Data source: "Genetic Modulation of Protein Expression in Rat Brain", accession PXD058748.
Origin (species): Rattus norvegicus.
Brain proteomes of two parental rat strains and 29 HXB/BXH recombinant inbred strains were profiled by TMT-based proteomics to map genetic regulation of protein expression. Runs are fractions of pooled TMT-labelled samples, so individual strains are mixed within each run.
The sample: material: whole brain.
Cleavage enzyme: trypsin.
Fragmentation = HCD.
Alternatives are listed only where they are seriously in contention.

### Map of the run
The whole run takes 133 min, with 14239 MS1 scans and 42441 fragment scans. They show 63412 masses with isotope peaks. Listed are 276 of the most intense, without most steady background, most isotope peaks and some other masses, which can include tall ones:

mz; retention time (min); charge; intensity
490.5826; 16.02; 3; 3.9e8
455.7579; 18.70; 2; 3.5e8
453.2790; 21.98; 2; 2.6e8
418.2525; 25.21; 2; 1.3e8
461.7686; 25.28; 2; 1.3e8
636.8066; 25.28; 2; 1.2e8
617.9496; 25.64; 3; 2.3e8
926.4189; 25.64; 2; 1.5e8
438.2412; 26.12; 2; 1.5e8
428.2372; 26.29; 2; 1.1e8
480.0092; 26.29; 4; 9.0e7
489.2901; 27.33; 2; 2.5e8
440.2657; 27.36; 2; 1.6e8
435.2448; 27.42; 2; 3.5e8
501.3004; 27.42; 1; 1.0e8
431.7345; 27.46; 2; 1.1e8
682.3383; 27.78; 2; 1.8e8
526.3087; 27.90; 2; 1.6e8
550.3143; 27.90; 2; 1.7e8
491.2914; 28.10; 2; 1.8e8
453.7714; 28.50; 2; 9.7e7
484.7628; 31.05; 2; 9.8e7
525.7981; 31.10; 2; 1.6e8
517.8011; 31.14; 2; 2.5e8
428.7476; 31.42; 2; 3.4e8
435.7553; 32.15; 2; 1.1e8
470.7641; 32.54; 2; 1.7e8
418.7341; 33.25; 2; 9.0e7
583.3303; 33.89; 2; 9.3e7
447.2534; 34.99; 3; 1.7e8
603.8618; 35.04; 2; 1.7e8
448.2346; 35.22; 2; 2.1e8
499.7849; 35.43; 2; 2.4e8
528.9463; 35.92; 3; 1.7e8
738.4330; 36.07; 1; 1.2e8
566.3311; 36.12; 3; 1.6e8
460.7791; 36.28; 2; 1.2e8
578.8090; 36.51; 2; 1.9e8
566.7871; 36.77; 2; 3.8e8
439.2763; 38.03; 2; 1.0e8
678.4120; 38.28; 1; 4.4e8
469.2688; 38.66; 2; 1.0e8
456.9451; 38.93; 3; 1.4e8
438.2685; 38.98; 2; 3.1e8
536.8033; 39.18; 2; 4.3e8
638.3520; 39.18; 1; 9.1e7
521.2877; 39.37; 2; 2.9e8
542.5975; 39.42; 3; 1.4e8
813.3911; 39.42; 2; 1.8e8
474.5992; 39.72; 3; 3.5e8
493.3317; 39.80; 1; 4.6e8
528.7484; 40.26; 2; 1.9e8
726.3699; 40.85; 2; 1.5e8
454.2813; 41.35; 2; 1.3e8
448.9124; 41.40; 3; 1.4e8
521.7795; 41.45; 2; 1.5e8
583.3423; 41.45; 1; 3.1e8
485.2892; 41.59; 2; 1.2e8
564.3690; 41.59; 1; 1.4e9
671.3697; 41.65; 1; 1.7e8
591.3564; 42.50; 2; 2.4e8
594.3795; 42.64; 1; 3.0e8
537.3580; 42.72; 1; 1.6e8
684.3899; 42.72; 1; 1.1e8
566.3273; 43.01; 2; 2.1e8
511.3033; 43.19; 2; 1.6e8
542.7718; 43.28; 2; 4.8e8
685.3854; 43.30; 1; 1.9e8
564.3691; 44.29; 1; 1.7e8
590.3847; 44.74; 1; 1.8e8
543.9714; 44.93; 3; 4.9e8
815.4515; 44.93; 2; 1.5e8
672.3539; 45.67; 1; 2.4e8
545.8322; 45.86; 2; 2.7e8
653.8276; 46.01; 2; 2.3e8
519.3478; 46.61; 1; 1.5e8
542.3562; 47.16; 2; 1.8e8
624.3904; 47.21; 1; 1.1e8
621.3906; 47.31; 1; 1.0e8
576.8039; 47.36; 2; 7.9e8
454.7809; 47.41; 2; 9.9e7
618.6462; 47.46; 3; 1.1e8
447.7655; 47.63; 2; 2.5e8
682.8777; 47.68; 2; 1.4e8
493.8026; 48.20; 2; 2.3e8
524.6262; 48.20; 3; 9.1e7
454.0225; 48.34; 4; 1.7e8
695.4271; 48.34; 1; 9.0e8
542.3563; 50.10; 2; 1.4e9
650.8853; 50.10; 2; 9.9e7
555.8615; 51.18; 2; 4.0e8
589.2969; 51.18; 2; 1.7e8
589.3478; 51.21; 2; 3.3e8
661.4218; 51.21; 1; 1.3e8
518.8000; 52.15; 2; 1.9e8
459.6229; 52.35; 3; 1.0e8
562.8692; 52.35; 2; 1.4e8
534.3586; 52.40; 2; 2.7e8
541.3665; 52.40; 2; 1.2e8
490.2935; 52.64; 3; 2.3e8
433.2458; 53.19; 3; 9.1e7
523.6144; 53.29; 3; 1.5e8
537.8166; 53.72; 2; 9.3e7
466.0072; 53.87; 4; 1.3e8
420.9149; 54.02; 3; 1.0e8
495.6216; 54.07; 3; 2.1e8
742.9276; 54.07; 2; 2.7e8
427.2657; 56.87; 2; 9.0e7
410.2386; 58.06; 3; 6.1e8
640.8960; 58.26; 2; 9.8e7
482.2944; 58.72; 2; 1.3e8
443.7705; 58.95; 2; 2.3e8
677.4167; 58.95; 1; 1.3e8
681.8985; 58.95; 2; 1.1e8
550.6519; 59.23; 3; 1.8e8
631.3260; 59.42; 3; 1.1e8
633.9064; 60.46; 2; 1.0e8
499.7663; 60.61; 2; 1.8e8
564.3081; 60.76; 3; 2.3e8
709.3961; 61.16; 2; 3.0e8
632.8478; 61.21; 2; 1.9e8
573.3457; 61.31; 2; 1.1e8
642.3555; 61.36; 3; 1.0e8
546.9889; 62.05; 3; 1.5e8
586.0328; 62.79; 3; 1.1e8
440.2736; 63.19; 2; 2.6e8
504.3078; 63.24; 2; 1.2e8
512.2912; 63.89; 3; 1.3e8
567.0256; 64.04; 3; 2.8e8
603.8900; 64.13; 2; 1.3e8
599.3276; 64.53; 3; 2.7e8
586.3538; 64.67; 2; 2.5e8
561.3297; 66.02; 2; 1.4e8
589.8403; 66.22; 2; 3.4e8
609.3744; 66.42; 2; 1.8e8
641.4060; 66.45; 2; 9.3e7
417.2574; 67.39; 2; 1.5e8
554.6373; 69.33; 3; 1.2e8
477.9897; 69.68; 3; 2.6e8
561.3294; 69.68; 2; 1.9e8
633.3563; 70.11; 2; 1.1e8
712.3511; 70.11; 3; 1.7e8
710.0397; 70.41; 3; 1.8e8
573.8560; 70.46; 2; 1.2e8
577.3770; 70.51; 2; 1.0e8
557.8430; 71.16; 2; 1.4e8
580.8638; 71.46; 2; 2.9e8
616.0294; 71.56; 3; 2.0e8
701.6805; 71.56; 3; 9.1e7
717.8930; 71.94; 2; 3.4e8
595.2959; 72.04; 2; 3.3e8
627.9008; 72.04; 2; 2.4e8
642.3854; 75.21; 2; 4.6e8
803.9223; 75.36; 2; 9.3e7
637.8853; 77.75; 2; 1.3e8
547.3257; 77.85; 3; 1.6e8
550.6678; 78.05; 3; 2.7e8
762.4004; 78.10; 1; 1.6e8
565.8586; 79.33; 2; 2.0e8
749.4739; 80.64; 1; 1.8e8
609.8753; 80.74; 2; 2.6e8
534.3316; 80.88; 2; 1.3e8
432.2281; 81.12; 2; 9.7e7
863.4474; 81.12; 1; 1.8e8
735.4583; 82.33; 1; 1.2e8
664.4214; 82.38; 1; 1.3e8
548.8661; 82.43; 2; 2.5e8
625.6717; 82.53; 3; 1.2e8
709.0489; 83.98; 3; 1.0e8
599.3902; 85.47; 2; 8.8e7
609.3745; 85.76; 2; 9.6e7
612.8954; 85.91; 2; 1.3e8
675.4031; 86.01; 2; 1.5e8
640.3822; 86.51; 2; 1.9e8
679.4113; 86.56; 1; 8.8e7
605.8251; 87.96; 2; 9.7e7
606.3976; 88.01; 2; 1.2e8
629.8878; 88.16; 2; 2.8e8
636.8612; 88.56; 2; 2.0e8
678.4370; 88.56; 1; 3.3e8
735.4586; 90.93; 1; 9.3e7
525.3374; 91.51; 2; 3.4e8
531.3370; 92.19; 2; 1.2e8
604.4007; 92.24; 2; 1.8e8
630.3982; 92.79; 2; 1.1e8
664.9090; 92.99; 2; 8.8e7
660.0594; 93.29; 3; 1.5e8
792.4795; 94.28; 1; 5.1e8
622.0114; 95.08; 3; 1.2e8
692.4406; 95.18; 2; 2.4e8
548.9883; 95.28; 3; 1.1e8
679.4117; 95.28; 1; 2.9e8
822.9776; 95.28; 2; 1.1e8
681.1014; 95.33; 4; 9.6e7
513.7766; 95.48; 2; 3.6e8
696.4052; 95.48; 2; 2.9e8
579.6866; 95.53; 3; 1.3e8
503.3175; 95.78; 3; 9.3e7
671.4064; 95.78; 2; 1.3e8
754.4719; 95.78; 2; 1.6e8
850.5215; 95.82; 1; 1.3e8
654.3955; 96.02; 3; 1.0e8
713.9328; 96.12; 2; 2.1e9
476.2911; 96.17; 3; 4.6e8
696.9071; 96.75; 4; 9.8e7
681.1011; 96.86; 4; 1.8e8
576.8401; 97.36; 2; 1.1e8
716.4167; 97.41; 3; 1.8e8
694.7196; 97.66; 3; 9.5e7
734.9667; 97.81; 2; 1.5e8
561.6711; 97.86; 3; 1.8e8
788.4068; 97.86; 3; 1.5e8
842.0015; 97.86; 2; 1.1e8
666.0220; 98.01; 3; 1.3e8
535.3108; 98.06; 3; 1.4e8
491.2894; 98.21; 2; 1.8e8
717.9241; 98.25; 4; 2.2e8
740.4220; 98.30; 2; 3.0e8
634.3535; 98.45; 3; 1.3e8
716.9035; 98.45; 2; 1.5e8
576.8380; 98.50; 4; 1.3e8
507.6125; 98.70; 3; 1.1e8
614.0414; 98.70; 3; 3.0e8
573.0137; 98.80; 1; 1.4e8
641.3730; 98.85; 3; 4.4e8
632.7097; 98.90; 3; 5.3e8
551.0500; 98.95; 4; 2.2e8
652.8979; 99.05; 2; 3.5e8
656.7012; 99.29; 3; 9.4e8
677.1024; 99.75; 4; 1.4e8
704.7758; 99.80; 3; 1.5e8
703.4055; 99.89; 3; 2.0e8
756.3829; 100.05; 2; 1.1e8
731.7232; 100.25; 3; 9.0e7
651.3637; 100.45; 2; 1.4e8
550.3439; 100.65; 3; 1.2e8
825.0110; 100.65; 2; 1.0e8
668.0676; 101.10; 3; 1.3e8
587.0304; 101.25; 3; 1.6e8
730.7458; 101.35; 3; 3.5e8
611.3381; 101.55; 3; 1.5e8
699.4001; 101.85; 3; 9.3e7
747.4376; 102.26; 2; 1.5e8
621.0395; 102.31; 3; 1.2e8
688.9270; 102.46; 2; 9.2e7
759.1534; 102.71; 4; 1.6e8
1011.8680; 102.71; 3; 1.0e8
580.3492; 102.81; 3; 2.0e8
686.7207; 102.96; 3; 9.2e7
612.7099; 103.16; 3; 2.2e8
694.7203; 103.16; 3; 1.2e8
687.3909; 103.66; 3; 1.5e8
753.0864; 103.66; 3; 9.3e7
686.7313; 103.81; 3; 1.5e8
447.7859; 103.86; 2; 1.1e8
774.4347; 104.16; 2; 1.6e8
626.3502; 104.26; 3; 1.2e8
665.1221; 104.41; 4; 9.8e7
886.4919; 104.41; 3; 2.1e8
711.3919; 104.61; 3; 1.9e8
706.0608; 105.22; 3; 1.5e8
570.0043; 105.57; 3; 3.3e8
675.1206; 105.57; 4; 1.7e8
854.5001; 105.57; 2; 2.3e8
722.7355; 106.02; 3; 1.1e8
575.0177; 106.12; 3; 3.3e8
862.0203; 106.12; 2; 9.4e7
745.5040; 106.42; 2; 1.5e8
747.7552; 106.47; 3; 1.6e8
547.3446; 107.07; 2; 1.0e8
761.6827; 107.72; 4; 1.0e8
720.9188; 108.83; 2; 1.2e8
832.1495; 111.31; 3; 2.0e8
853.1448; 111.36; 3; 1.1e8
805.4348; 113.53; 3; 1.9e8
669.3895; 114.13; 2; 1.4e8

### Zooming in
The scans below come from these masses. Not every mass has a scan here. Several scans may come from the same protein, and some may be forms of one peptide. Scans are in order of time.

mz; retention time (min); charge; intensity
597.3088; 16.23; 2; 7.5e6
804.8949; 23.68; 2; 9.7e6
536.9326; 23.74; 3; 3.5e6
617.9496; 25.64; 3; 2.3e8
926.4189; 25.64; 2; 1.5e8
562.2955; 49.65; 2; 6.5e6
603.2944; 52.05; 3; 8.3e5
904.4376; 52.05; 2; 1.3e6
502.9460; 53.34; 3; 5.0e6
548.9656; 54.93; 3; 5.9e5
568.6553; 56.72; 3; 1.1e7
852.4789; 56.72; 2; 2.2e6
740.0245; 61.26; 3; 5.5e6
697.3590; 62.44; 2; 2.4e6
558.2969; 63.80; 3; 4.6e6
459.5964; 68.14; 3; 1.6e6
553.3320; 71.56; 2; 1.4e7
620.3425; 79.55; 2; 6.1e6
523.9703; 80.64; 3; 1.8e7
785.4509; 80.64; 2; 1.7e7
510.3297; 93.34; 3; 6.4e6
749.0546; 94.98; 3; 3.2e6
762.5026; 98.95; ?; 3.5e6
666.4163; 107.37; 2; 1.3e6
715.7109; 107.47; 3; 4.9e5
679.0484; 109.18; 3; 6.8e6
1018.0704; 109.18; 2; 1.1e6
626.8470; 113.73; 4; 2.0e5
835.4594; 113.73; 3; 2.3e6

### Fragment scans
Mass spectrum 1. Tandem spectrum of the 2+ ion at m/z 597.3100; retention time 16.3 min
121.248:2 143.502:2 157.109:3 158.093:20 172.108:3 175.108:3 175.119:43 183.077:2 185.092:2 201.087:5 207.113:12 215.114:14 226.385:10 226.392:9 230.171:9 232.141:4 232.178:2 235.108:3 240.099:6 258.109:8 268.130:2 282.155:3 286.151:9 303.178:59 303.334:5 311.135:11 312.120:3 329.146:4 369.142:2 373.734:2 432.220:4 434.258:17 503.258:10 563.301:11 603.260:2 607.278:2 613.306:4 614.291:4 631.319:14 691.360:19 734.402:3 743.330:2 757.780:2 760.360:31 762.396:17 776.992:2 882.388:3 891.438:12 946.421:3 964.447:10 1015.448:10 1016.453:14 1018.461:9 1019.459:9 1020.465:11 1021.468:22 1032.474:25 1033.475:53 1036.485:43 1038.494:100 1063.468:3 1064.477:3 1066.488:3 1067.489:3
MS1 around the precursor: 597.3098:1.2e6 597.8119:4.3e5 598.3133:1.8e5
Labelled peaks: 175.119 y1 +R; 232.141 y2 +G; 303.178 y3 +A; 432.220 y4 +E; 503.258 y5 +A; 631.319 y6 +Q; 760.360 y7 +E; 434.258 b1 +[+304.2071]-E; 563.301 b2 +E; 691.360 b3 +Q; 762.396 b4 +A; 891.438 b5 +E; 157.109 y1-18; 158.093 y1-17; 215.114 y2-17; 286.151 y3-17; 613.306 y6-18; 614.291 y6-17; 743.330 y7-17; 734.402 a4; 240.099 int. EAG-18; 258.109 int. EAG; 311.135 int. EQA-18; 329.146 int. EQA
Top candidate: [+304.2071]-EEQAEAGR
Probability: 99%
Protein: Protein phosphatase 6, regulatory subunit 2 (Ppp6r2, A0A0G2JV49)

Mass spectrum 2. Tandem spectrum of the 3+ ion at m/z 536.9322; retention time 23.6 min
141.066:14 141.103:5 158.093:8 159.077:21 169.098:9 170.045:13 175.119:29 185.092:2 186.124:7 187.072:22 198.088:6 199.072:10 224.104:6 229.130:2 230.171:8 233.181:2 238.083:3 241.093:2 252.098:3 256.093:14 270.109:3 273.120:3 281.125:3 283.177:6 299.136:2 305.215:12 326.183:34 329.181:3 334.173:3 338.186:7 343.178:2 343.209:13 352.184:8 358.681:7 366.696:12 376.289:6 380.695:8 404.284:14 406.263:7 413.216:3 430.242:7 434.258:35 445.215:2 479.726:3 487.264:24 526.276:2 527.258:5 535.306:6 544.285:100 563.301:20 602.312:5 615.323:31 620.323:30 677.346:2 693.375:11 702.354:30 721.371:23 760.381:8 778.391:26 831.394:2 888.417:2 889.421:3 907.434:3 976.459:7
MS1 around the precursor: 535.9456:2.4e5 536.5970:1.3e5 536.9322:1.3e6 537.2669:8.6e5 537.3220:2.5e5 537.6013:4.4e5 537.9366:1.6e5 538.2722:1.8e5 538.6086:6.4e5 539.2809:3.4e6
Labelled peaks: 175.119 y1 +R; 343.209 y3 +PA; 430.242 y4 +S; 487.264 y5 +G; 544.285 y6 +G; 615.323 y7 +A; 702.354 y8 +S; 831.394 y9 +E; 888.417 y10 +G; 434.258 b1 +[+304.2071]-E; 563.301 b2 +E; 620.323 b3 +G; 721.371 b4 +T; 778.391 b5 +G; 907.434 b6 +E; 158.093 y1-17; 229.130 y2-17; 326.183 y3-17; 413.216 y4-17; 526.276 y6-18; 527.258 y6-17; 602.312 b3-18; 760.381 b5-18; 889.421 b6-18; 976.459 b7-18; 406.263 a1; 535.306 a2; 693.375 a4; 141.066 int. GT-18; 141.103 int. PA-28; 159.077 int. GT; 169.098 int. PA; 185.092 int. SP; 187.072 int. EG; 273.120 int. SAGG; 299.136 int. GGSP; 305.215 tag ion
Top candidate: [+304.2071]-EEGTGESAGGSPAR
Probability: 99%
Protein: Syntaphilin (Snph, B5DF41)

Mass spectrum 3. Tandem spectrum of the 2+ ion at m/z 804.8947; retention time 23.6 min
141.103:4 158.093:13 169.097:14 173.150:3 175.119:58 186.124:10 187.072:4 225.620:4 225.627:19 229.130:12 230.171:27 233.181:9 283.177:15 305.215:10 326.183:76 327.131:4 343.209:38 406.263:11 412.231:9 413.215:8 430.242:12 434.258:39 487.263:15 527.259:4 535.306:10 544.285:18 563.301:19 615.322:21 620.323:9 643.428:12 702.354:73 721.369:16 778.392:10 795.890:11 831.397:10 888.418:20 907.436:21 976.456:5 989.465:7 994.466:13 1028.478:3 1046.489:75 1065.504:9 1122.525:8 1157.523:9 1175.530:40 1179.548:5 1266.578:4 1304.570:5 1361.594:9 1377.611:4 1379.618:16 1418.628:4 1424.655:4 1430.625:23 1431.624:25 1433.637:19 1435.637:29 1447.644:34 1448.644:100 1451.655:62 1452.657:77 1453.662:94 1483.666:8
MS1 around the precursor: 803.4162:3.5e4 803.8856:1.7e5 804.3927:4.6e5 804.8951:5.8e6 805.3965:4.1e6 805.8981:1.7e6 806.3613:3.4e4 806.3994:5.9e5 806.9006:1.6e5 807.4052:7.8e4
Same neutral mass as scan 2, at another charge and at about the same time. The peaks in common include scan 2's y3, y4, y5, y6, y7, y8, y9 and y10.
Labelled peaks: 175.119 y1 +R; 343.209 y3 +PA; 430.242 y4 +S; 487.263 y5 +G; 544.285 y6 +G; 615.322 y7 +A; 702.354 y8 +S; 831.397 y9 +E; 888.418 y10 +G; 989.465 y11 +T; 1046.489 y12 +G; 1175.530 y13 +E; 434.258 b1 +[+304.2071]-E; 563.301 b2 +E; 620.323 b3 +G; 721.369 b4 +T; 778.392 b5 +G; 907.436 b6 +E; 994.466 b7 +S; 1065.504 b8 +A; 1122.525 b9 +G; 1179.548 b10 +G; 1266.578 b11 +S; 158.093 y1-17; 229.130 y2-17; 326.183 y3-17; 412.231 y4-18; 413.215 y4-17; 527.259 y6-17; 1028.478 y12-18; 1157.523 y13-18; 976.456 b7-18; 406.263 a1; 535.306 a2; 795.890 p-18^2+; 141.103 int. PA-28; 169.097 int. PA; 187.072 int. EG; 305.215 tag ion
Top candidate: [+304.2071]-EEGTGESAGGSPAR
Probability: 99%
Protein: Syntaphilin (Snph, B5DF41)

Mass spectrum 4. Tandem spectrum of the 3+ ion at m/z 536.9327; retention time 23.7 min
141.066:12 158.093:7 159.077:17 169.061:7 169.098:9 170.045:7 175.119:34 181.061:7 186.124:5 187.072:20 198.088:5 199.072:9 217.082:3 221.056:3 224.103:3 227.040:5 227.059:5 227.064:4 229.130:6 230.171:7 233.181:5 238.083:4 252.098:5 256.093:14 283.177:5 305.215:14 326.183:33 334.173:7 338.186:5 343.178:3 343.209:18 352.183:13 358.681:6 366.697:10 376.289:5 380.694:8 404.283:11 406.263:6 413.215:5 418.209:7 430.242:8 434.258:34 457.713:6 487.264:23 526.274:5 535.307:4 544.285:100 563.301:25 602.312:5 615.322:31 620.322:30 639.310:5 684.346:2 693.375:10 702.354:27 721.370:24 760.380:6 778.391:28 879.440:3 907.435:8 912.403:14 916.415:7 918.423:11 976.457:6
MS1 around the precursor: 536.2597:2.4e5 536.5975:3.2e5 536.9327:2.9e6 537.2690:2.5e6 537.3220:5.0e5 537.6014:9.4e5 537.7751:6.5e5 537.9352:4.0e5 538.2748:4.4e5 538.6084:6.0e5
Same neutral mass as scan 3, at another charge and at about the same time. The peaks in common include that scan's b6, y1, y3, y4, y5, y6, y7 and y8.
Labelled peaks: 175.119 y1 +R; 343.209 y3 +PA; 430.242 y4 +S; 487.264 y5 +G; 544.285 y6 +G; 615.322 y7 +A; 702.354 y8 +S; 434.258 b1 +[+304.2071]-E; 563.301 b2 +E; 620.322 b3 +G; 721.370 b4 +T; 778.391 b5 +G; 907.435 b6 +E; 158.093 y1-17; 229.130 y2-17; 326.183 y3-17; 413.215 y4-17; 526.274 y6-18; 684.346 y8-18; 602.312 b3-18; 760.380 b5-18; 976.457 b7-18; 406.263 a1; 535.307 a2; 693.375 a4; 879.440 a6; 141.066 int. GT-18; 159.077 int. GT; 169.061 int. EG-18; 169.098 int. PA; 187.072 int. EG; 199.072 int. ES-18; 217.082 int. ES; 305.215 tag ion
Top candidate: [+304.2071]-EEGTGESAGGSPAR
Probability: 99%
Protein: Syntaphilin (Snph, B5DF41)

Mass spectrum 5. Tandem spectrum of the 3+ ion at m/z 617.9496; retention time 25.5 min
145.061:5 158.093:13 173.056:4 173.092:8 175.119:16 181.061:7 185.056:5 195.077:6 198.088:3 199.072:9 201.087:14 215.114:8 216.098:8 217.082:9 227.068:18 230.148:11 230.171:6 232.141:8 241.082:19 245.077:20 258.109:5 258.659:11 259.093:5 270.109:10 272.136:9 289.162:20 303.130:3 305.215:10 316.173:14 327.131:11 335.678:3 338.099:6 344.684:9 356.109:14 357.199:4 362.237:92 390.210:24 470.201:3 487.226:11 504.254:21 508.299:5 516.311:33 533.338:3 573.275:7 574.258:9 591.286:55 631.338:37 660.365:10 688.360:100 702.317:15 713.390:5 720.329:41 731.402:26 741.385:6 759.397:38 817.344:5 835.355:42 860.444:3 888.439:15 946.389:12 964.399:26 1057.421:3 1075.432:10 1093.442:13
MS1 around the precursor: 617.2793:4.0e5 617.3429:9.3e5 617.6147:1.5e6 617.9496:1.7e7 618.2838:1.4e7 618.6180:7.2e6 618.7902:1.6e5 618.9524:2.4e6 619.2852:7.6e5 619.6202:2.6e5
Labelled peaks: 175.119 y1 +R; 232.141 y2 +G; 289.162 y3 +G; 390.210 y4 +T; 504.254 y5 +N; 591.286 y6 +S; 720.329 y7 +E; 835.355 y8 +D; 964.399 y9 +E; 1093.442 y10 +E; 362.237 b1 +[+304.2071]-G; 516.311 b3 +PG; 631.338 b4 +D; 688.360 b5 +G; 759.397 b6 +A; 888.439 b7 +E; 158.093 y1-17; 215.114 y2-17; 272.136 y3-17; 487.226 y5-17; 573.275 y6-18; 574.258 y6-17; 702.317 y7-18; 817.344 y8-18; 946.389 y9-18; 1075.432 y10-18; 741.385 b6-18; 660.365 a5; 731.402 a6; 860.444 a7; 145.061 int. GD-28; 173.056 int. GD; 173.092 int. AE-28; 198.088 int. NT-18; 199.072 int. ES-18; 201.087 int. AE; 216.098 int. NT; 217.082 int. ES; 227.068 int. ED-18; 241.082 int. EE-18; 245.077 int. ED; 258.109 int. GAE; 259.093 int. EE; 270.109 int. PGD; 303.130 int. SNT; 327.131 int. PGDG; 305.215 tag ion
Top candidate: [+304.2071]-GPGDGAEEDESNTGGR
Probability: 99%
Protein: Cell cycle exit and neuronal differentiation protein 1 (Cend1, Q5FVI4)

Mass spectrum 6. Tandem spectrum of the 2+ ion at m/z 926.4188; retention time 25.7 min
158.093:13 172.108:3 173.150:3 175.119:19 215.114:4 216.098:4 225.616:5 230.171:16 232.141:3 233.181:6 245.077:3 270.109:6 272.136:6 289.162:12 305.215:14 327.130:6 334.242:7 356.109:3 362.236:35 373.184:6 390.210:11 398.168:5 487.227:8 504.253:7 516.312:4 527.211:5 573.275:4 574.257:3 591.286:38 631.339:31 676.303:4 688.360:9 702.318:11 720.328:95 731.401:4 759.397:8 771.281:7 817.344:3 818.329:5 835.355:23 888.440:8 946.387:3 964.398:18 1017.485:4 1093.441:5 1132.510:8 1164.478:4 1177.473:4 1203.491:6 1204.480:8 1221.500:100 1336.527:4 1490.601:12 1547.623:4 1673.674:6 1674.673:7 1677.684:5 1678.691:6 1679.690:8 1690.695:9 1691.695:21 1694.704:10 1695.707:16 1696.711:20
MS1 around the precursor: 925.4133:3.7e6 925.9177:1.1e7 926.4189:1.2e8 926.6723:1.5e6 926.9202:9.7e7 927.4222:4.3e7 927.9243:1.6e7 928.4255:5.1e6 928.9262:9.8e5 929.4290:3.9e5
The same neutral mass as scan 5, in a different charge state and at about the same time. Recurring here: that scan's y3, y4, y5, y6, y7, y8, y9 and y10.
Labelled peaks: 175.119 y1 +R; 232.141 y2 +G; 289.162 y3 +G; 390.210 y4 +T; 504.253 y5 +N; 591.286 y6 +S; 720.328 y7 +E; 835.355 y8 +D; 964.398 y9 +E; 1093.441 y10 +E; 1164.478 y11 +A; 1221.500 y12 +G; 1336.527 y13 +D; 1490.601 y15 +PG; 362.236 b1 +[+304.2071]-G; 516.312 b3 +PG; 631.339 b4 +D; 688.360 b5 +G; 759.397 b6 +A; 888.440 b7 +E; 1017.485 b8 +E; 1132.510 b9 +D; 158.093 y1-17; 215.114 y2-17; 272.136 y3-17; 373.184 y4-17; 487.227 y5-17; 573.275 y6-18; 574.257 y6-17; 702.318 y7-18; 817.344 y8-18; 818.329 y8-17; 946.387 y9-18; 1203.491 y12-18; 1204.480 y12-17; 334.242 a1; 731.401 a6; 216.098 int. NT; 245.077 int. ED; 270.109 int. PGD; 327.130 int. PGDG; 398.168 int. PGDGA; 527.211 int. PGDGAE; 305.215 tag ion
Top candidate: [+304.2071]-GPGDGAEEDESNTGGR
Probability: 99%
Protein: Cell cycle exit and neuronal differentiation protein 1 (Cend1, Q5FVI4)

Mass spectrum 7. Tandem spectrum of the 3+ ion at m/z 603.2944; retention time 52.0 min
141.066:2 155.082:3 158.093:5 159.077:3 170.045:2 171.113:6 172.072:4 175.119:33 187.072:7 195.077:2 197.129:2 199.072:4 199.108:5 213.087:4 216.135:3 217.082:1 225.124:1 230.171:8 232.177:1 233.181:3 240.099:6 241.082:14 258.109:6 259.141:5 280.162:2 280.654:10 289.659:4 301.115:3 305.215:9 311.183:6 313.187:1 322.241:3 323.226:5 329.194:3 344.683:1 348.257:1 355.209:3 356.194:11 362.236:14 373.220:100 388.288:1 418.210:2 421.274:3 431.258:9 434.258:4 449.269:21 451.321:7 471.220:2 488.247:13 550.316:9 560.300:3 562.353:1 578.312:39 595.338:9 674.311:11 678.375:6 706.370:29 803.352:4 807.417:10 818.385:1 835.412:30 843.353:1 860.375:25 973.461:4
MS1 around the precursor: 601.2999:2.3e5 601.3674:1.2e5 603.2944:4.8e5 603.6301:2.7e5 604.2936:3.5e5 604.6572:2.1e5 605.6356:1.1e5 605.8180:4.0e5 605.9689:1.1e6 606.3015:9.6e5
Labelled peaks: 175.119 y1 +R; 373.220 y3 +PT; 488.247 y4 +D; 674.311 y6 +AD; 803.352 y7 +E; 860.375 y8 +G; 973.461 y9 +L; 362.236 b1 +[+304.2071]-G; 449.269 b2 +S; 578.312 b3 +E; 706.370 b4 +Q; 835.412 b5 +E; 158.093 y1-17; 259.141 y2-17; 355.209 y3-18; 356.194 y3-17; 471.220 y4-17; 843.353 y8-17; 431.258 b2-18; 560.300 b3-18; 818.385 b5-17; 421.274 a2; 550.316 a3; 678.375 a4; 807.417 a5; 159.077 int. GE-28; 171.113 int. LG; 187.072 int. GE; 199.072 int. SE-18; 199.108 int. PT; 213.087 int. DP; 217.082 int. SE; 240.099 int. EQ-18; 258.109 int. EQ; 305.215 tag ion
Top candidate: [+304.2071]-GSEQELGEADDPTR
Probability: 99%
Protein: Capping protein inhibiting regulator of actin dynamics (Cracd, A0ABK0LCY4)

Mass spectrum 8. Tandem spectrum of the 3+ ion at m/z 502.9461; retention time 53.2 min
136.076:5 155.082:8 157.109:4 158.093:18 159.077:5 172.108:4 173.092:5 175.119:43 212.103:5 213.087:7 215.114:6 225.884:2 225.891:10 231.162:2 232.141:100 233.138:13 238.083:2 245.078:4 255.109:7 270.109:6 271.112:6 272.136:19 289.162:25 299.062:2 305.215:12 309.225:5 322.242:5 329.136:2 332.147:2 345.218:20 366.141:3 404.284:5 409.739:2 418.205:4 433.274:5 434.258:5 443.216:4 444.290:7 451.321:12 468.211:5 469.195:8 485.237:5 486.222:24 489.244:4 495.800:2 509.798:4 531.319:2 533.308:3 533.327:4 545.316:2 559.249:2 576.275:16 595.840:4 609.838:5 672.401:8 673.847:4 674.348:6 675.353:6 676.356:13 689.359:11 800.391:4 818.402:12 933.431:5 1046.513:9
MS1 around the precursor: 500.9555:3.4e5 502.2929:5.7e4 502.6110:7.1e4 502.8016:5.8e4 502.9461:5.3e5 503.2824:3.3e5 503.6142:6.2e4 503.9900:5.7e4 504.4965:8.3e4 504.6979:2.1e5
Labelled peaks: 175.119 y1 +R; 289.162 y2 +N; 418.205 y3 +E; 489.244 y4 +A; 576.275 y5 +S; 689.359 y6 +L; 818.402 y7 +E; 933.431 y8 +D; 1046.513 y9 +L; 231.162 b1^2+ +[+304.2071]-R; 345.218 b3^2+ +LD; 409.739 b4^2+ +E; 509.798 b6^2+ +LS; 545.316 b7^2+ +A; 609.838 b8^2+ +E; 157.109 y1-18; 158.093 y1-17; 272.136 y2-17; 559.249 y5-17; 800.391 y7-18; 672.401 b3-17; 305.215 tag ion
Top candidate: [+304.2071]-RLDELSAENR
Probability: 99%
Protein: IQ motif and SEC7 domain-containing protein 3 (Iqsec3, Q76M68)

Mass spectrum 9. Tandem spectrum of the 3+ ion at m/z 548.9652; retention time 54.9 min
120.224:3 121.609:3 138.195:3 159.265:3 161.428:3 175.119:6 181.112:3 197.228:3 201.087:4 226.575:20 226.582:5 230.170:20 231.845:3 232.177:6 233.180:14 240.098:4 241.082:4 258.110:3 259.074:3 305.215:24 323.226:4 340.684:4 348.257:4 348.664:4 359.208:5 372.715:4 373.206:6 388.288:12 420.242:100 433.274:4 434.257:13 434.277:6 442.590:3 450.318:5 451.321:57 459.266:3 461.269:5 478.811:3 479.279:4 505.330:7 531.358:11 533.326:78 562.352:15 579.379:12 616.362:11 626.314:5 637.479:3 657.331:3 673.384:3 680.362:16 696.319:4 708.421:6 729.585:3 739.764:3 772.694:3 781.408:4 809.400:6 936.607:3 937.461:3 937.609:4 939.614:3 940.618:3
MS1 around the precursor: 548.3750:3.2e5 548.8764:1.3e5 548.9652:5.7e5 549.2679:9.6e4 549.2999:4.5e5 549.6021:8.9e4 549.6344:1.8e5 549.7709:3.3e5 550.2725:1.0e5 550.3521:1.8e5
Labelled peaks: 451.321 y1 +K[+304.2071]; 579.379 y2 +Q; 708.421 y3 +E; 420.242 b1 +[+304.2071]-D; 533.326 b2 +I; 680.362 b3 +M[+15.9949]; 809.400 b4 +E; 937.461 b5 +Q; 562.352 y2-17; 616.362 b3-64; 505.330 a2; 781.408 a4; 240.098 int. EQ-18; 258.110 int. EQ; 305.215 tag ion
Top candidate: [+304.2071]-DIM[+15.9949]EQEQK[+304.2071]
Probability: 99%
Protein: Calmodulin-regulated spectrin-associated protein 2 (Camsap2, D4AEC2)

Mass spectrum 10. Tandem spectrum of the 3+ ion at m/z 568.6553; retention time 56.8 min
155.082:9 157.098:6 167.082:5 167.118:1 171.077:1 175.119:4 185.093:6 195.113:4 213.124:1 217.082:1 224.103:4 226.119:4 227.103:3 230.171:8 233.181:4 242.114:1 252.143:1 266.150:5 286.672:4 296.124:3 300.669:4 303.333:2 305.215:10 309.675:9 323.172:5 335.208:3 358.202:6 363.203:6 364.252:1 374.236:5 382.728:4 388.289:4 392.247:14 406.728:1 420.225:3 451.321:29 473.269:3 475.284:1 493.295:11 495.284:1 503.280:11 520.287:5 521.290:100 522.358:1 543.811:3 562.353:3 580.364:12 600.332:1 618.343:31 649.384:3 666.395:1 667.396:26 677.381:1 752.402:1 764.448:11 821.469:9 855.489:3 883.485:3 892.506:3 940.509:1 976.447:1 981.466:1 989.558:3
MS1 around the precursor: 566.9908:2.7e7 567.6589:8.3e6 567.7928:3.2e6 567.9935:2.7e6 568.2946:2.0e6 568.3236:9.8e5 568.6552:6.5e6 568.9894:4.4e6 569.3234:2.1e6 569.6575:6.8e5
Labelled peaks: 451.321 y1 +K[+304.2071]; 580.364 y2 +E; 667.396 y3 +S; 764.448 y4 +P; 382.728 y4^2+; 821.469 y5 +G; 892.506 y6 +A; 989.558 y7 +P; 495.284 y7^2+; 543.811 y8^2+ +P; 392.247 b1 +[+304.2071]-S; 521.290 b2 +E; 618.343 b3 +P; 883.485 b6 +PPA; 940.509 b7 +G; 562.353 y2-18; 649.384 y3-18; 503.280 b2-18; 600.332 b3-18; 364.252 a1; 493.295 a2; 855.489 a6; 155.082 int. GP; 157.098 int. PS-28; 167.082 int. PS-18; 167.118 int. PP-28; 185.093 int. PS; 195.113 int. PP; 217.082 int. SE; 224.103 int. GPS-18; 226.119 int. PAG; 227.103 int. EP; 242.114 int. GPS; 266.150 int. PPA; 323.172 int. PPAG; 363.203 int. PPPA; 420.225 int. PPPAG; 305.215 tag ion
Top candidate: [+304.2071]-SEPPPAGPSEK[+304.2071]
Probability: 99%
Protein: SH3 and multiple ankyrin repeat domains protein 1 (Shank1, Q9WV48)

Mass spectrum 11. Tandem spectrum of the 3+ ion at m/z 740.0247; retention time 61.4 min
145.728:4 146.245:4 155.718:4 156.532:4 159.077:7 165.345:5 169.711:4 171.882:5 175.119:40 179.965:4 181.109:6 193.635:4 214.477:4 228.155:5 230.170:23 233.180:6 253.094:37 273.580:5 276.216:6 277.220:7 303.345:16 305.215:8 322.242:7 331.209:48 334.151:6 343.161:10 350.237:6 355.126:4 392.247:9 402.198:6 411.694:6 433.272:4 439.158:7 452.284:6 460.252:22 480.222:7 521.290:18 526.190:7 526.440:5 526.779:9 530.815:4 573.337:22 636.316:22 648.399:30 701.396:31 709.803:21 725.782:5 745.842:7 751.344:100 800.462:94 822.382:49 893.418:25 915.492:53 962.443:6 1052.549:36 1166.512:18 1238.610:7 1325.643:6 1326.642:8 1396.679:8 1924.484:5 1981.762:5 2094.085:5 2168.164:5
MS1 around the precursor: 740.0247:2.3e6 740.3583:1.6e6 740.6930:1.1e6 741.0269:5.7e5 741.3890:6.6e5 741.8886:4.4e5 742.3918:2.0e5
Labelled peaks: 175.119 y1 +R; 331.209 y3 +GV; 460.252 y4 +E; 573.337 y5 +I; 701.396 y6 +Q; 800.462 y7 +V; 915.492 y8 +D; 1052.549 y9 +H; 526.779 y9^2+; 1238.610 y11 +GE; 1325.643 y12 +S; 1396.679 y13 +A; 392.247 b1 +[+304.2071]-S; 521.290 b2 +E; 636.316 b3 +D; 751.344 b4 +D; 822.382 b5 +A; 893.418 b6 +A; 1166.512 b9 +SGE; 709.803 b11^2+ +HD; 962.443 b7-18; 159.077 int. AS; 253.094 int. HD; 343.161 int. DVQ; 439.158 int. GEHD; 480.222 int. HDVQ; 305.215 tag ion; 1326.642 y12 isotope
Top candidate: [+304.2071]-SEDDAASGEHDVQIEGVR
Probability: 99%
Protein: Synaptic vesicle 2-related protein (Svop, Q9Z2I7)

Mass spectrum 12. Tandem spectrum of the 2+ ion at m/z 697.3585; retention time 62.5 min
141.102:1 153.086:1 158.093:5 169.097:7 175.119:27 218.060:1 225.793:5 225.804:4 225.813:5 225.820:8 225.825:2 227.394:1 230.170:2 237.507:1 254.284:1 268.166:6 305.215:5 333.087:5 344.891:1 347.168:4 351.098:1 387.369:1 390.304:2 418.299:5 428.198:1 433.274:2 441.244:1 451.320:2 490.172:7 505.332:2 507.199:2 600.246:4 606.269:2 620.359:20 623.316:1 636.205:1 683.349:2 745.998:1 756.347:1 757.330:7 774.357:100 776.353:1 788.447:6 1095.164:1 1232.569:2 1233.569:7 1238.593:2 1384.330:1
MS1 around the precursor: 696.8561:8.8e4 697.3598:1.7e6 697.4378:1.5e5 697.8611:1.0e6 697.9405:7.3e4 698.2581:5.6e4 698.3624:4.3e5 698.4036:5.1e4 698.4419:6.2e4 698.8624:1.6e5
Labelled peaks: 175.119 y1 +R; 347.168 y3 +GD; 507.199 y4 +C[+57.0215]; 606.269 y5 +V; 774.357 y7 +PA; 418.299 b1 +[+304.2071]-L; 505.332 b2 +S; 620.359 b3 +D; 788.447 b5 +PA; 158.093 y1-17; 490.172 y4-17; 756.347 y7-18; 757.330 y7-17; 390.304 a1; 141.102 int. PA-28; 169.097 int. PA; 218.060 int. C[+57.0215]G; 268.166 int. PAV; 333.087 int. C[+57.0215]GD; 428.198 int. PAVC[+57.0215]; 600.246 int. PAVC[+57.0215]GD; 305.215 tag ion
Top candidate: [+304.2071]-LSDPAVC[+57.0215]GDR
Probability: 99%
Protein: Syntaphilin (Snph, B5DF41)

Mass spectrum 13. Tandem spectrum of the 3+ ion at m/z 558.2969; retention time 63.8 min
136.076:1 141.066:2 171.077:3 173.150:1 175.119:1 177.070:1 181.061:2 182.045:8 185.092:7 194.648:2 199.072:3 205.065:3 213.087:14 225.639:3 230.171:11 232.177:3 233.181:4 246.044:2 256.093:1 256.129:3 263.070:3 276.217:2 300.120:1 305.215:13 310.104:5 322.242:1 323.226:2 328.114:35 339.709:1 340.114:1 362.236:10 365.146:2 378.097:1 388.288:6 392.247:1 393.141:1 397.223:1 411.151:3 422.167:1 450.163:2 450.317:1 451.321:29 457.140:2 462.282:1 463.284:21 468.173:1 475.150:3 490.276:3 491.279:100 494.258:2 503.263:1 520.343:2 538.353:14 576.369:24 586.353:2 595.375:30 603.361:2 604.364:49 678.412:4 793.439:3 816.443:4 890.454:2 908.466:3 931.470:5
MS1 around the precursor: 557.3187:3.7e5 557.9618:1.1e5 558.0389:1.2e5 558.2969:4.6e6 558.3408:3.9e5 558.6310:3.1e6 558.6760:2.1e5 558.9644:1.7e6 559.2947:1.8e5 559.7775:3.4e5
Labelled peaks: 451.321 y1 +K[+304.2071]; 538.353 y2 +S; 595.375 y3 +G; 362.236 b1 +[+304.2071]-G; 491.279 b2 +E; 604.364 b3 +I; 816.443 b5 +PD; 931.470 b6 +D; 520.343 y2-18; 678.412 y4-64; 793.439 y5-64; 908.466 y6-64; 586.353 b3-18; 463.284 a2; 576.369 a3; 177.070 int. M[+15.9949]G-28; 185.092 int. PD-28; 205.065 int. M[+15.9949]G; 213.087 int. PD; 263.070 int. DM[+15.9949]; 328.114 int. PDD; 378.097 int. DDM[+15.9949]; 475.150 int. PDDM[+15.9949]; 305.215 tag ion
Top candidate: [+304.2071]-GEIPDDM[+15.9949]GSK[+304.2071]
Probability: 99%
Protein: Disks large homolog 1 (Dlg1, Q62696)

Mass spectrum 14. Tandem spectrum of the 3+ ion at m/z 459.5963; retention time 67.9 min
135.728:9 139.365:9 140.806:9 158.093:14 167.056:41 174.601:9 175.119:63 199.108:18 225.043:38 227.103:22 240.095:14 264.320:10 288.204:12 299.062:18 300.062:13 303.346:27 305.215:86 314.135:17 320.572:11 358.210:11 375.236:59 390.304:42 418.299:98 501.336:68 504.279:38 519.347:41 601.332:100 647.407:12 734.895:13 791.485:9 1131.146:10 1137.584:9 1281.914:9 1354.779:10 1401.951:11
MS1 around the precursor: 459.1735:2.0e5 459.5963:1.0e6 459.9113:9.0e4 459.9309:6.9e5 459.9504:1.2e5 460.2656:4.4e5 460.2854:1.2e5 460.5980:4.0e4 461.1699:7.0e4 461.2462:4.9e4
Labelled peaks: 175.119 y1 +R; 288.204 y2 +I; 375.236 y3 +S; 504.279 y4 +E; 601.332 y5 +P; 418.299 b1 +[+304.2071]-L; 519.347 b2 +T; 647.407 b3 +Q; 158.093 y1-17; 358.210 y3-17; 501.336 b2-18; 390.304 a1; 199.108 int. EP-28; 227.103 int. EP; 314.135 int. PES; 305.215 tag ion
Top candidate: [+304.2071]-LTQEPESIR
Probability: 99%
Protein: Clathrin light chain B (Cltb, P08082)

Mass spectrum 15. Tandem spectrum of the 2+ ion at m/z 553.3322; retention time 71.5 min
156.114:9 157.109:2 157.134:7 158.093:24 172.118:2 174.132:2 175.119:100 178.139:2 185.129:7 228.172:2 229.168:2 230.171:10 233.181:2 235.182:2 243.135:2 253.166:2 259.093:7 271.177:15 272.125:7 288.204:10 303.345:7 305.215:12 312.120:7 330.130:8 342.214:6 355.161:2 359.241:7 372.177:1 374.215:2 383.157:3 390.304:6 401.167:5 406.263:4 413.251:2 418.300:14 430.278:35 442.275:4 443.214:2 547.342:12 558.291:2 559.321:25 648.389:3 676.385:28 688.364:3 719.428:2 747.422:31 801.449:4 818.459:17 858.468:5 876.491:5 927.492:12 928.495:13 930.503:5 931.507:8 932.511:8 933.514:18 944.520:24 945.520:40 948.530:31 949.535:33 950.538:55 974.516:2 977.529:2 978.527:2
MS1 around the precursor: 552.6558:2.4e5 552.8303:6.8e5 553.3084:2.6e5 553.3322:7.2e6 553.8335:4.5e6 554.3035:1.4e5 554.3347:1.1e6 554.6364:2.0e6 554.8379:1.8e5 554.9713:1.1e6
Labelled peaks: 175.119 y1 +R; 288.204 y2 +L; 359.241 y3 +A; 430.278 y4 +A; 559.321 y5 +E; 688.364 y6 +E; 418.300 b1 +[+304.2071]-L; 547.342 b2 +E; 676.385 b3 +E; 747.422 b4 +A; 818.459 b5 +A; 157.109 y1-18; 158.093 y1-17; 271.177 y2-17; 342.214 y3-17; 413.251 y4-17; 390.304 a1; 648.389 a3; 719.428 a4; 157.134 int. AL-28; 185.129 int. AL; 259.093 int. EE; 272.125 int. EAA; 312.120 int. EEA-18; 330.130 int. EEA; 401.167 int. EEAA; 305.215 tag ion
Top candidate: [+304.2071]-LEEAALR
Probability: 90%
Protein: Kinesin light chain 1 (Klc1, P37285) (or a close relative)

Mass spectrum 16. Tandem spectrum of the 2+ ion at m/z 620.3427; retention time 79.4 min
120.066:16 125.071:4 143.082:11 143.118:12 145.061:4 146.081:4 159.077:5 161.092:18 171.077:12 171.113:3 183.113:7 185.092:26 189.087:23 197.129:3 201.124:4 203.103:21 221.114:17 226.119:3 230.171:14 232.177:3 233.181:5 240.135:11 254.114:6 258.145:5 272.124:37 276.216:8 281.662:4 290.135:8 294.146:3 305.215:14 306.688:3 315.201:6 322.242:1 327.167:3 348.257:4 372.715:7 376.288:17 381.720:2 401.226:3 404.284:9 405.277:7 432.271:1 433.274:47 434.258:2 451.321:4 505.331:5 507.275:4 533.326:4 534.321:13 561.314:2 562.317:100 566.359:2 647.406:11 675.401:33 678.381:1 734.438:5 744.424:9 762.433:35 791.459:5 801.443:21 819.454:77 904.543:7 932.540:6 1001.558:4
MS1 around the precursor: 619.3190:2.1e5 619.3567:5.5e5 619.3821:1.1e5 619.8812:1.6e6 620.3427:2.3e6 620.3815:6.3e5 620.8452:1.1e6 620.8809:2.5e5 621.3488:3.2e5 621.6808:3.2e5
Labelled peaks: 120.066 y1 +T; 221.114 y2 +T; 433.274 b1 +[+304.2071]-Q; 562.317 b2 +E; 675.401 b3 +L; 762.433 b4 +S; 819.454 b5 +G; 932.540 b6 +I; 203.103 y2-18; 290.135 y3-18; 744.424 b4-18; 801.443 b5-18; 1001.558 b7-18; 405.277 a1; 534.321 a2; 647.406 a3; 734.438 a4; 791.459 a5; 904.543 a6; 143.118 int. GI-28; 145.061 int. SG; 161.092 int. ST-28; 171.077 int. ST-18; 171.113 int. GI; 183.113 int. LS-18; 189.087 int. ST; 201.124 int. LS; 240.135 int. LSG-18; 258.145 int. LSG; 305.215 tag ion
Top candidate: [+304.2071]-QELSGISTT
Probability: 99%
Protein: Ena/VASP-like protein (Evl, O08719)

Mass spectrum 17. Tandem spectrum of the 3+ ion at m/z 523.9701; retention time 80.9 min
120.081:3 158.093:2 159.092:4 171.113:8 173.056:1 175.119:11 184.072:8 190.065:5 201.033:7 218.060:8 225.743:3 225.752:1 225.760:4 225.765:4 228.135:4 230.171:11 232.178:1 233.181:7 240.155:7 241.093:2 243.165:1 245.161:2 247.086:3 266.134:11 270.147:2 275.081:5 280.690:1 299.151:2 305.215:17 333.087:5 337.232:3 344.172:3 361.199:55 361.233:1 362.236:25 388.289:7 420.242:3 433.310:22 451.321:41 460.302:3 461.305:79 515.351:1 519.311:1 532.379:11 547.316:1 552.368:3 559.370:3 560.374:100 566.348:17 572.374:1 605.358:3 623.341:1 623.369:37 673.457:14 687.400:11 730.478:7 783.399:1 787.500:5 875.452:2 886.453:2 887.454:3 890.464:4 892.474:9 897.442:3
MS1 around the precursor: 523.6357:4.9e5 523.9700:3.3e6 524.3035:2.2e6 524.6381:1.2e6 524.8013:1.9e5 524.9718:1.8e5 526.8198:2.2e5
Labelled peaks: 451.321 y1 +K[+304.2071]; 566.348 y2 +D; 623.369 y3 +G; 783.399 y4 +C[+57.0215]; 897.442 y6 +GG; 362.236 b1 +[+304.2071]-G; 461.305 b2 +V; 560.374 b3 +V; 673.457 b4 +L; 730.478 b5 +G; 787.500 b6 +G; 605.358 y3-18; 433.310 a2; 532.379 a3; 171.113 int. LG; 173.056 int. GD; 190.065 int. GC[+57.0215]-28; 218.060 int. GC[+57.0215]; 228.135 int. LGG; 275.081 int. GGC[+57.0215]; 333.087 int. C[+57.0215]GD; 305.215 tag ion
Top candidate: [+304.2071]-GVVLGGC[+57.0215]GDK[+304.2071]
Probability: 99%
Protein: 4-aminobutyrate aminotransferase, mitochondrial (Abat, P50554)

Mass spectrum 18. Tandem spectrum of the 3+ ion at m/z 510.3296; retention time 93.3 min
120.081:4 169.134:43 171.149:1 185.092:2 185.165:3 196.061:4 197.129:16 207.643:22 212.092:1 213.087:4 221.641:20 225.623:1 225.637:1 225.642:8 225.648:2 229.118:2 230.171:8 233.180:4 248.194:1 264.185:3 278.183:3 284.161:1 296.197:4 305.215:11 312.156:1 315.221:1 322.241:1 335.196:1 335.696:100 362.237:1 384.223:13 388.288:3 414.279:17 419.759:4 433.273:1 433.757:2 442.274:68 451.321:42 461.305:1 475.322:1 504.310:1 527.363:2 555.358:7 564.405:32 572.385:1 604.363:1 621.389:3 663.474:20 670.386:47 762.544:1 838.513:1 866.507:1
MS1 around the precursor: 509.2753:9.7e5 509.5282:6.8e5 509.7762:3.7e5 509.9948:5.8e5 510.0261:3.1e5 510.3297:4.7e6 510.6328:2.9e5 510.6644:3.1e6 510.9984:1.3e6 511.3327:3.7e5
Labelled peaks: 451.321 y1 +K[+304.2071]; 564.405 y2 +L; 663.474 y3 +V; 762.544 y4 +V; 442.274 b1 +[+304.2071]-H; 221.641 b1^2+; 555.358 b2 +I; 278.183 b2^2+; 670.386 b3 +D; 335.696 b3^2+; 384.223 b4^2+ +P; 866.507 b5 +V; 433.757 b5^2+; 414.279 a1; 527.363 a2; 838.513 a5; 169.134 int. PV-28; 185.092 int. DP-28; 197.129 int. PV; 213.087 int. DP; 229.118 int. ID; 296.197 int. PVV; 312.156 int. DPV; 305.215 tag ion
Top candidate: [+304.2071]-HIDPVVLK[+304.2071]
Probability: 99%
Protein: COMM domain-containing protein 3 (Commd3, Q6P9U3)

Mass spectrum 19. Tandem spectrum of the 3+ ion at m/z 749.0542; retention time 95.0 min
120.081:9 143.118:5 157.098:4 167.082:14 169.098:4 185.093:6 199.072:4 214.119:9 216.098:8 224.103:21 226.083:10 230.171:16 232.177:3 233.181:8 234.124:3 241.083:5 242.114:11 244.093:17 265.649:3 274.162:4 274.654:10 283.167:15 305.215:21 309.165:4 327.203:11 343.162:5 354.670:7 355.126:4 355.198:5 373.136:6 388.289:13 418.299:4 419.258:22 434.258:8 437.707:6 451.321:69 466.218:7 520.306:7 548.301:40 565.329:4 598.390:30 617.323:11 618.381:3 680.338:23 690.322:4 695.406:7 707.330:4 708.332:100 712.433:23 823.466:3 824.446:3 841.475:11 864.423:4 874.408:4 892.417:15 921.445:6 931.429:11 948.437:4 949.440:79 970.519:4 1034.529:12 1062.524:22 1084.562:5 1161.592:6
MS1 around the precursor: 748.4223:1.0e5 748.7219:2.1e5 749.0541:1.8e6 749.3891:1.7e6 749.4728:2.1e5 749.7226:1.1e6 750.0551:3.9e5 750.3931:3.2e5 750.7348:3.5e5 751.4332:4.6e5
Labelled peaks: 451.321 y1 +K[+304.2071]; 598.390 y2 +F; 712.433 y3 +N; 841.475 y4 +E; 970.519 y5 +E; 1084.562 y6 +N; 419.258 b1 +[+304.2071]-N; 548.301 b2 +E; 708.332 b3 +C[+57.0215]; 892.417 b5 +PS; 949.440 b6 +G; 1062.524 b7 +I; 1161.592 b8 +V; 695.406 y3-17; 823.466 y4-18; 824.446 y4-17; 690.322 b3-18; 874.408 b5-18; 931.429 b6-18; 520.306 a2; 680.338 a3; 864.423 a5; 921.445 a6; 1034.529 a7; 157.098 int. PS-28; 167.082 int. PS-18; 185.093 int. PS; 214.119 int. VN; 216.098 int. NE-28; 224.103 int. PSG-18; 226.083 int. NE-18; 242.114 int. PSG; 244.093 int. NE; 327.203 int. IVN; 343.162 int. VNE; 355.126 int. NEE-18; 355.198 int. PSGI; 373.136 int. NEE; 120.081 imm F; 305.215 tag ion
Top candidate: [+304.2071]-NEC[+57.0215]PSGIVNEENFK[+304.2071]
Probability: 99%
Protein: A-type potassium channel modulatory protein KCNIP2 (Kcnip2, Q9JM59)

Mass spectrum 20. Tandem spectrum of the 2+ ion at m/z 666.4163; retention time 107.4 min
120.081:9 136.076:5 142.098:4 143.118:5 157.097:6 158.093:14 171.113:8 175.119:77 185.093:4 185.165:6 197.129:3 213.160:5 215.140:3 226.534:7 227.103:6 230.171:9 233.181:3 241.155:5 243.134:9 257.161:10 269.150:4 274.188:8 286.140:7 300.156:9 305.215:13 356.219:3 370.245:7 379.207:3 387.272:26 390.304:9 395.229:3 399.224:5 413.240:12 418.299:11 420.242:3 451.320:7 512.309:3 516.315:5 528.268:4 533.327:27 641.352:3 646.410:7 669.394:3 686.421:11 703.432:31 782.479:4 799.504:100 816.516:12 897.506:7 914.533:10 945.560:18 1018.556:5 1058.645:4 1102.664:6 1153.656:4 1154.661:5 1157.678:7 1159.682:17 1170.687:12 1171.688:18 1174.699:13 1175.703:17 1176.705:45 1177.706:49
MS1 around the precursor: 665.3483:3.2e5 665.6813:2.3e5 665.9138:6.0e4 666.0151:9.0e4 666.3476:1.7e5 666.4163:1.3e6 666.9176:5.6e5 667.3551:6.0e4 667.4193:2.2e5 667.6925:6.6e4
Labelled peaks: 175.119 y1 +R; 274.188 y2 +V; 387.272 y3 +L; 516.315 y4 +E; 686.421 y6 +GL; 799.504 y7 +I; 914.533 y8 +D; 418.299 b1 +[+304.2071]-L; 533.327 b2 +D; 646.410 b3 +I; 703.432 b4 +G; 816.516 b5 +L; 945.560 b6 +E; 1058.645 b7 +L; 158.093 y1-17; 257.161 y2-17; 370.245 y3-17; 669.394 y6-17; 782.479 y7-17; 897.506 y8-17; 390.304 a1; 143.118 int. IG-28; 171.113 int. IG; 185.165 int. LV-28; 213.160 int. LV; 215.140 int. LE-28; 243.134 int. LE; 286.140 int. DIG; 300.156 int. GLE; 356.219 int. LEL; 399.224 int. DIGL; 413.240 int. IGLE; 305.215 tag ion
Top candidate: [+304.2071]-LDIGLELVR
Probability: 99%
Protein: Tudor and KH domain-containing protein (Tdrkh, A6K2Q7)

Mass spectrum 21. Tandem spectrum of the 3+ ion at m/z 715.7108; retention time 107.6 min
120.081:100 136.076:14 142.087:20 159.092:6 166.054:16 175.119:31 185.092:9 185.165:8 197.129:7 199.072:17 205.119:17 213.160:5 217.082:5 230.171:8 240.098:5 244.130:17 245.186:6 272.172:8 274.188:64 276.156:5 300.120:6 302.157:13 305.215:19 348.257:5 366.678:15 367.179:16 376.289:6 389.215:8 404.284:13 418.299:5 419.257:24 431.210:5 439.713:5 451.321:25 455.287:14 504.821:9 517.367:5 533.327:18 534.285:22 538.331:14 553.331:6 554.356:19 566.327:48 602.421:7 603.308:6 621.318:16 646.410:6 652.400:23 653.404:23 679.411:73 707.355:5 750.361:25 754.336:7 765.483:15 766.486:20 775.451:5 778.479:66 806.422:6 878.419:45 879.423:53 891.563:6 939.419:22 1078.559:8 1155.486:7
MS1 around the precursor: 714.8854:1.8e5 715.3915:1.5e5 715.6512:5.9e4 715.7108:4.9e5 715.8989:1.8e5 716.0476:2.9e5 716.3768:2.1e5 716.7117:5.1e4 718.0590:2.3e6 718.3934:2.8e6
Labelled peaks: 175.119 y1 +R; 274.188 y2 +V; 389.215 y3 +D; 754.336 y6 +SYD; 939.419 y8 +GQ; 1155.486 y10 +TD; 419.257 b1 +[+304.2071]-N; 566.327 b2 +F; 679.411 b3 +L; 778.479 b4 +V; 891.563 b5 +I; 538.331 a2; 185.165 int. LV-28; 199.072 int. TD-18; 213.160 int. LV; 217.082 int. TD; 120.081 imm F; 136.076 imm Y; 305.215 tag ion
Top candidate: [+304.2071]-NFLVIVTDGQSYDDVR
Probability: 99%
Protein: Cochlin (Coch, A0ABK0LJ20)

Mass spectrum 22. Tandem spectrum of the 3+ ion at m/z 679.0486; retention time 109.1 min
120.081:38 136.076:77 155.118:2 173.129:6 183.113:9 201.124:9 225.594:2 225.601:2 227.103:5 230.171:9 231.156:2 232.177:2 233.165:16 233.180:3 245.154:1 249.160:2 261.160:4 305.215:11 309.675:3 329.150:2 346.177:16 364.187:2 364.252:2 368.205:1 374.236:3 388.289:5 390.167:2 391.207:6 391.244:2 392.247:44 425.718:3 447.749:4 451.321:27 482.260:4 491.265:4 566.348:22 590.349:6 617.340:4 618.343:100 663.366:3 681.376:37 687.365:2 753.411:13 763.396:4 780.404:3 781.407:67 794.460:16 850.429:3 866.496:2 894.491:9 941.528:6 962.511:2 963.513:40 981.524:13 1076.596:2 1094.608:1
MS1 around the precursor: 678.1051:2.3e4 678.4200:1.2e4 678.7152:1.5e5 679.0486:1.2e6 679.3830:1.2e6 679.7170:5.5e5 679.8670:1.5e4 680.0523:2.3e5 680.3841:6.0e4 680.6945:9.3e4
Labelled peaks: 451.321 y1 +K[+304.2071]; 566.348 y2 +D; 681.376 y3 +D; 794.460 y4 +I; 941.528 y5 +F; 392.247 b1 +[+304.2071]-S; 618.343 b3 +PE; 781.407 b4 +Y; 894.491 b5 +L; 981.524 b6 +S; 1094.608 b7 +L; 663.366 y3-18; 763.396 b4-18; 963.513 b6-18; 1076.596 b7-18; 364.252 a1; 590.349 a3; 753.411 a4; 866.496 a5; 173.129 int. LS-28; 183.113 int. LS-18; 201.124 int. LS; 227.103 int. PE; 233.165 int. LF-28; 261.160 int. LF; 346.177 int. YLS-18; 364.187 int. YLS; 390.167 int. PEY; 120.081 imm F; 136.076 imm Y; 305.215 tag ion
Top candidate: [+304.2071]-SPEYLSLFIDDK[+304.2071]
Probability: 99%
Protein: Cullin-3 (Cul3, B5DF89)

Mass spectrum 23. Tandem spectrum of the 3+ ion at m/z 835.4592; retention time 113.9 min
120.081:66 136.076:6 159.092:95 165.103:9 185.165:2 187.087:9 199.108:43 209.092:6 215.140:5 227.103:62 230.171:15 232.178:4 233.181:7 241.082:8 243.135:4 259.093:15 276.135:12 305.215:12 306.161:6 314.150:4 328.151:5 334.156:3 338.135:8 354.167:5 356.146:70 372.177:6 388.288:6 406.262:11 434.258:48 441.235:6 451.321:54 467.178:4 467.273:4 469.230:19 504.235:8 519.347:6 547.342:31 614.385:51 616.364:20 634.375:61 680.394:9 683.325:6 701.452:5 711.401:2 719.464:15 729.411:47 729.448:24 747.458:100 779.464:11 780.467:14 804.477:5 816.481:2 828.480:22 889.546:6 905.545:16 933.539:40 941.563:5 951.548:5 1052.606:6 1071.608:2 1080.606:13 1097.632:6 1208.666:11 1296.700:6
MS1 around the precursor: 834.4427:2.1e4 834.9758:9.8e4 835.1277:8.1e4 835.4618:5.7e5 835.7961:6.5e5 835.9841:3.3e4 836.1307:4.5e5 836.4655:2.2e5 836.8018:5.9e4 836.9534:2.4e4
Labelled peaks: 451.321 y1 +K[+304.2071]; 614.385 y2 +Y; 729.411 y3 +D; 828.480 y4 +V; 941.563 y5 +L; 1296.700 y8 +PEE; 434.258 b1 +[+304.2071]-E; 547.342 b2 +I; 634.375 b3 +S; 747.458 b4 +L; 933.539 b5 +W; 1080.606 b6 +F; 1208.666 b7 +Q; 711.401 y3-18; 1052.606 y6-18; 616.364 b3-18; 729.448 b4-18; 406.262 a1; 519.347 a2; 719.464 a4; 905.545 a5; 199.108 int. PE-28; 209.092 int. PE-18; 215.140 int. EL-28; 227.103 int. PE; 241.082 int. EE-18; 243.135 int. EL; 259.093 int. EE; 276.135 int. FQ; 306.161 int. WF-28; 334.156 int. WF; 338.135 int. PEE-18; 354.167 int. EEL-18; 356.146 int. PEE; 372.177 int. EEL; 469.230 int. PEEL; 683.325 int. PEELVD; 120.081 imm F; 136.076 imm Y; 159.092 imm W; 305.215 tag ion
Top candidate: [+304.2071]-EISLWFQPEELVDYK[+304.2071]
Probability: 99%
Protein: Nucleoside diphosphate kinase A (Nme1, Q05982)

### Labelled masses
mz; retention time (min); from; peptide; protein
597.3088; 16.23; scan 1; [+304.2071]-EEQAEAGR; Ppp6r2
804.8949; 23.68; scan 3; [+304.2071]-EEGTGESAGGSPAR; Snph
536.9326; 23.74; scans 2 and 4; [+304.2071]-EEGTGESAGGSPAR; Snph
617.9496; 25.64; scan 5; [+304.2071]-GPGDGAEEDESNTGGR; Cend1
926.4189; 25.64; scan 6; [+304.2071]-GPGDGAEEDESNTGGR; Cend1
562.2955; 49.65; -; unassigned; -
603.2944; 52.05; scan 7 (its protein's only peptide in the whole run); [+304.2071]-GSEQELGEADDPTR; Cracd (rests on one peptide)
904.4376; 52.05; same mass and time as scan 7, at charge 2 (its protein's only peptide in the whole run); [+304.2071]-GSEQELGEADDPTR; Cracd (rests on one peptide)
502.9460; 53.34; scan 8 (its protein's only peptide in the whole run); [+304.2071]-RLDELSAENR; Iqsec3 (rests on one peptide)
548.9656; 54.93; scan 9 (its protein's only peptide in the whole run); [+304.2071]-DIM[+15.9949]EQEQK[+304.2071]; Camsap2 (rests on one peptide)
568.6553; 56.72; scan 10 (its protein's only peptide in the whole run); [+304.2071]-SEPPPAGPSEK[+304.2071]; Shank1 (rests on one peptide)
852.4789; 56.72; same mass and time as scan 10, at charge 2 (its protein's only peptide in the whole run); [+304.2071]-SEPPPAGPSEK[+304.2071]; Shank1 (rests on one peptide)
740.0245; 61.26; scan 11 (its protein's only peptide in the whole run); [+304.2071]-SEDDAASGEHDVQIEGVR; Svop (rests on one peptide)
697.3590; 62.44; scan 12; [+304.2071]-LSDPAVC[+57.0215]GDR; Snph
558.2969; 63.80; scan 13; [+304.2071]-GEIPDDM[+15.9949]GSK[+304.2071]; Dlg1
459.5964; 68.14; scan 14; [+304.2071]-LTQEPESIR; Cltb
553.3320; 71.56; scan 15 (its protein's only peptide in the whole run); [+304.2071]-LEEAALR; Klc1 (or a close relative) (rests on one peptide)
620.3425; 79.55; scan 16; [+304.2071]-QELSGISTT; Evl
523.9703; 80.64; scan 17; [+304.2071]-GVVLGGC[+57.0215]GDK[+304.2071]; Abat
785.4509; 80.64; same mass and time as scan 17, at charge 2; [+304.2071]-GVVLGGC[+57.0215]GDK[+304.2071]; Abat
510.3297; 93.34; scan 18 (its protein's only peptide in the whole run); [+304.2071]-HIDPVVLK[+304.2071]; Commd3 (rests on one peptide)
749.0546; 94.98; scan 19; [+304.2071]-NEC[+57.0215]PSGIVNEENFK[+304.2071]; Kcnip2
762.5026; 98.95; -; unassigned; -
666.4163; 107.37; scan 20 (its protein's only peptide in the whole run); [+304.2071]-LDIGLELVR; Tdrkh (rests on one peptide)
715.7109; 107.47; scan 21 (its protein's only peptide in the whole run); [+304.2071]-NFLVIVTDGQSYDDVR; Coch (rests on one peptide)
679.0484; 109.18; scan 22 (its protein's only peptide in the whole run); [+304.2071]-SPEYLSLFIDDK[+304.2071]; Cul3 (rests on one peptide)
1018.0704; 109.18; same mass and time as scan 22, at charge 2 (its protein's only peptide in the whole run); [+304.2071]-SPEYLSLFIDDK[+304.2071]; Cul3 (rests on one peptide)
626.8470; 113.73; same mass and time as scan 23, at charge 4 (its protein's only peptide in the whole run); [+304.2071]-EISLWFQPEELVDYK[+304.2071]; Nme1 (rests on one peptide)
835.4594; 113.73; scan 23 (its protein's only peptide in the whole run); [+304.2071]-EISLWFQPEELVDYK[+304.2071]; Nme1 (rests on one peptide)

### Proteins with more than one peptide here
- Scans 2, 3, 4 and 12: 2 peptides of Syntaphilin (Snph, B5DF41). These scans cover residues 194-207 and 218-227 of its 504 residues.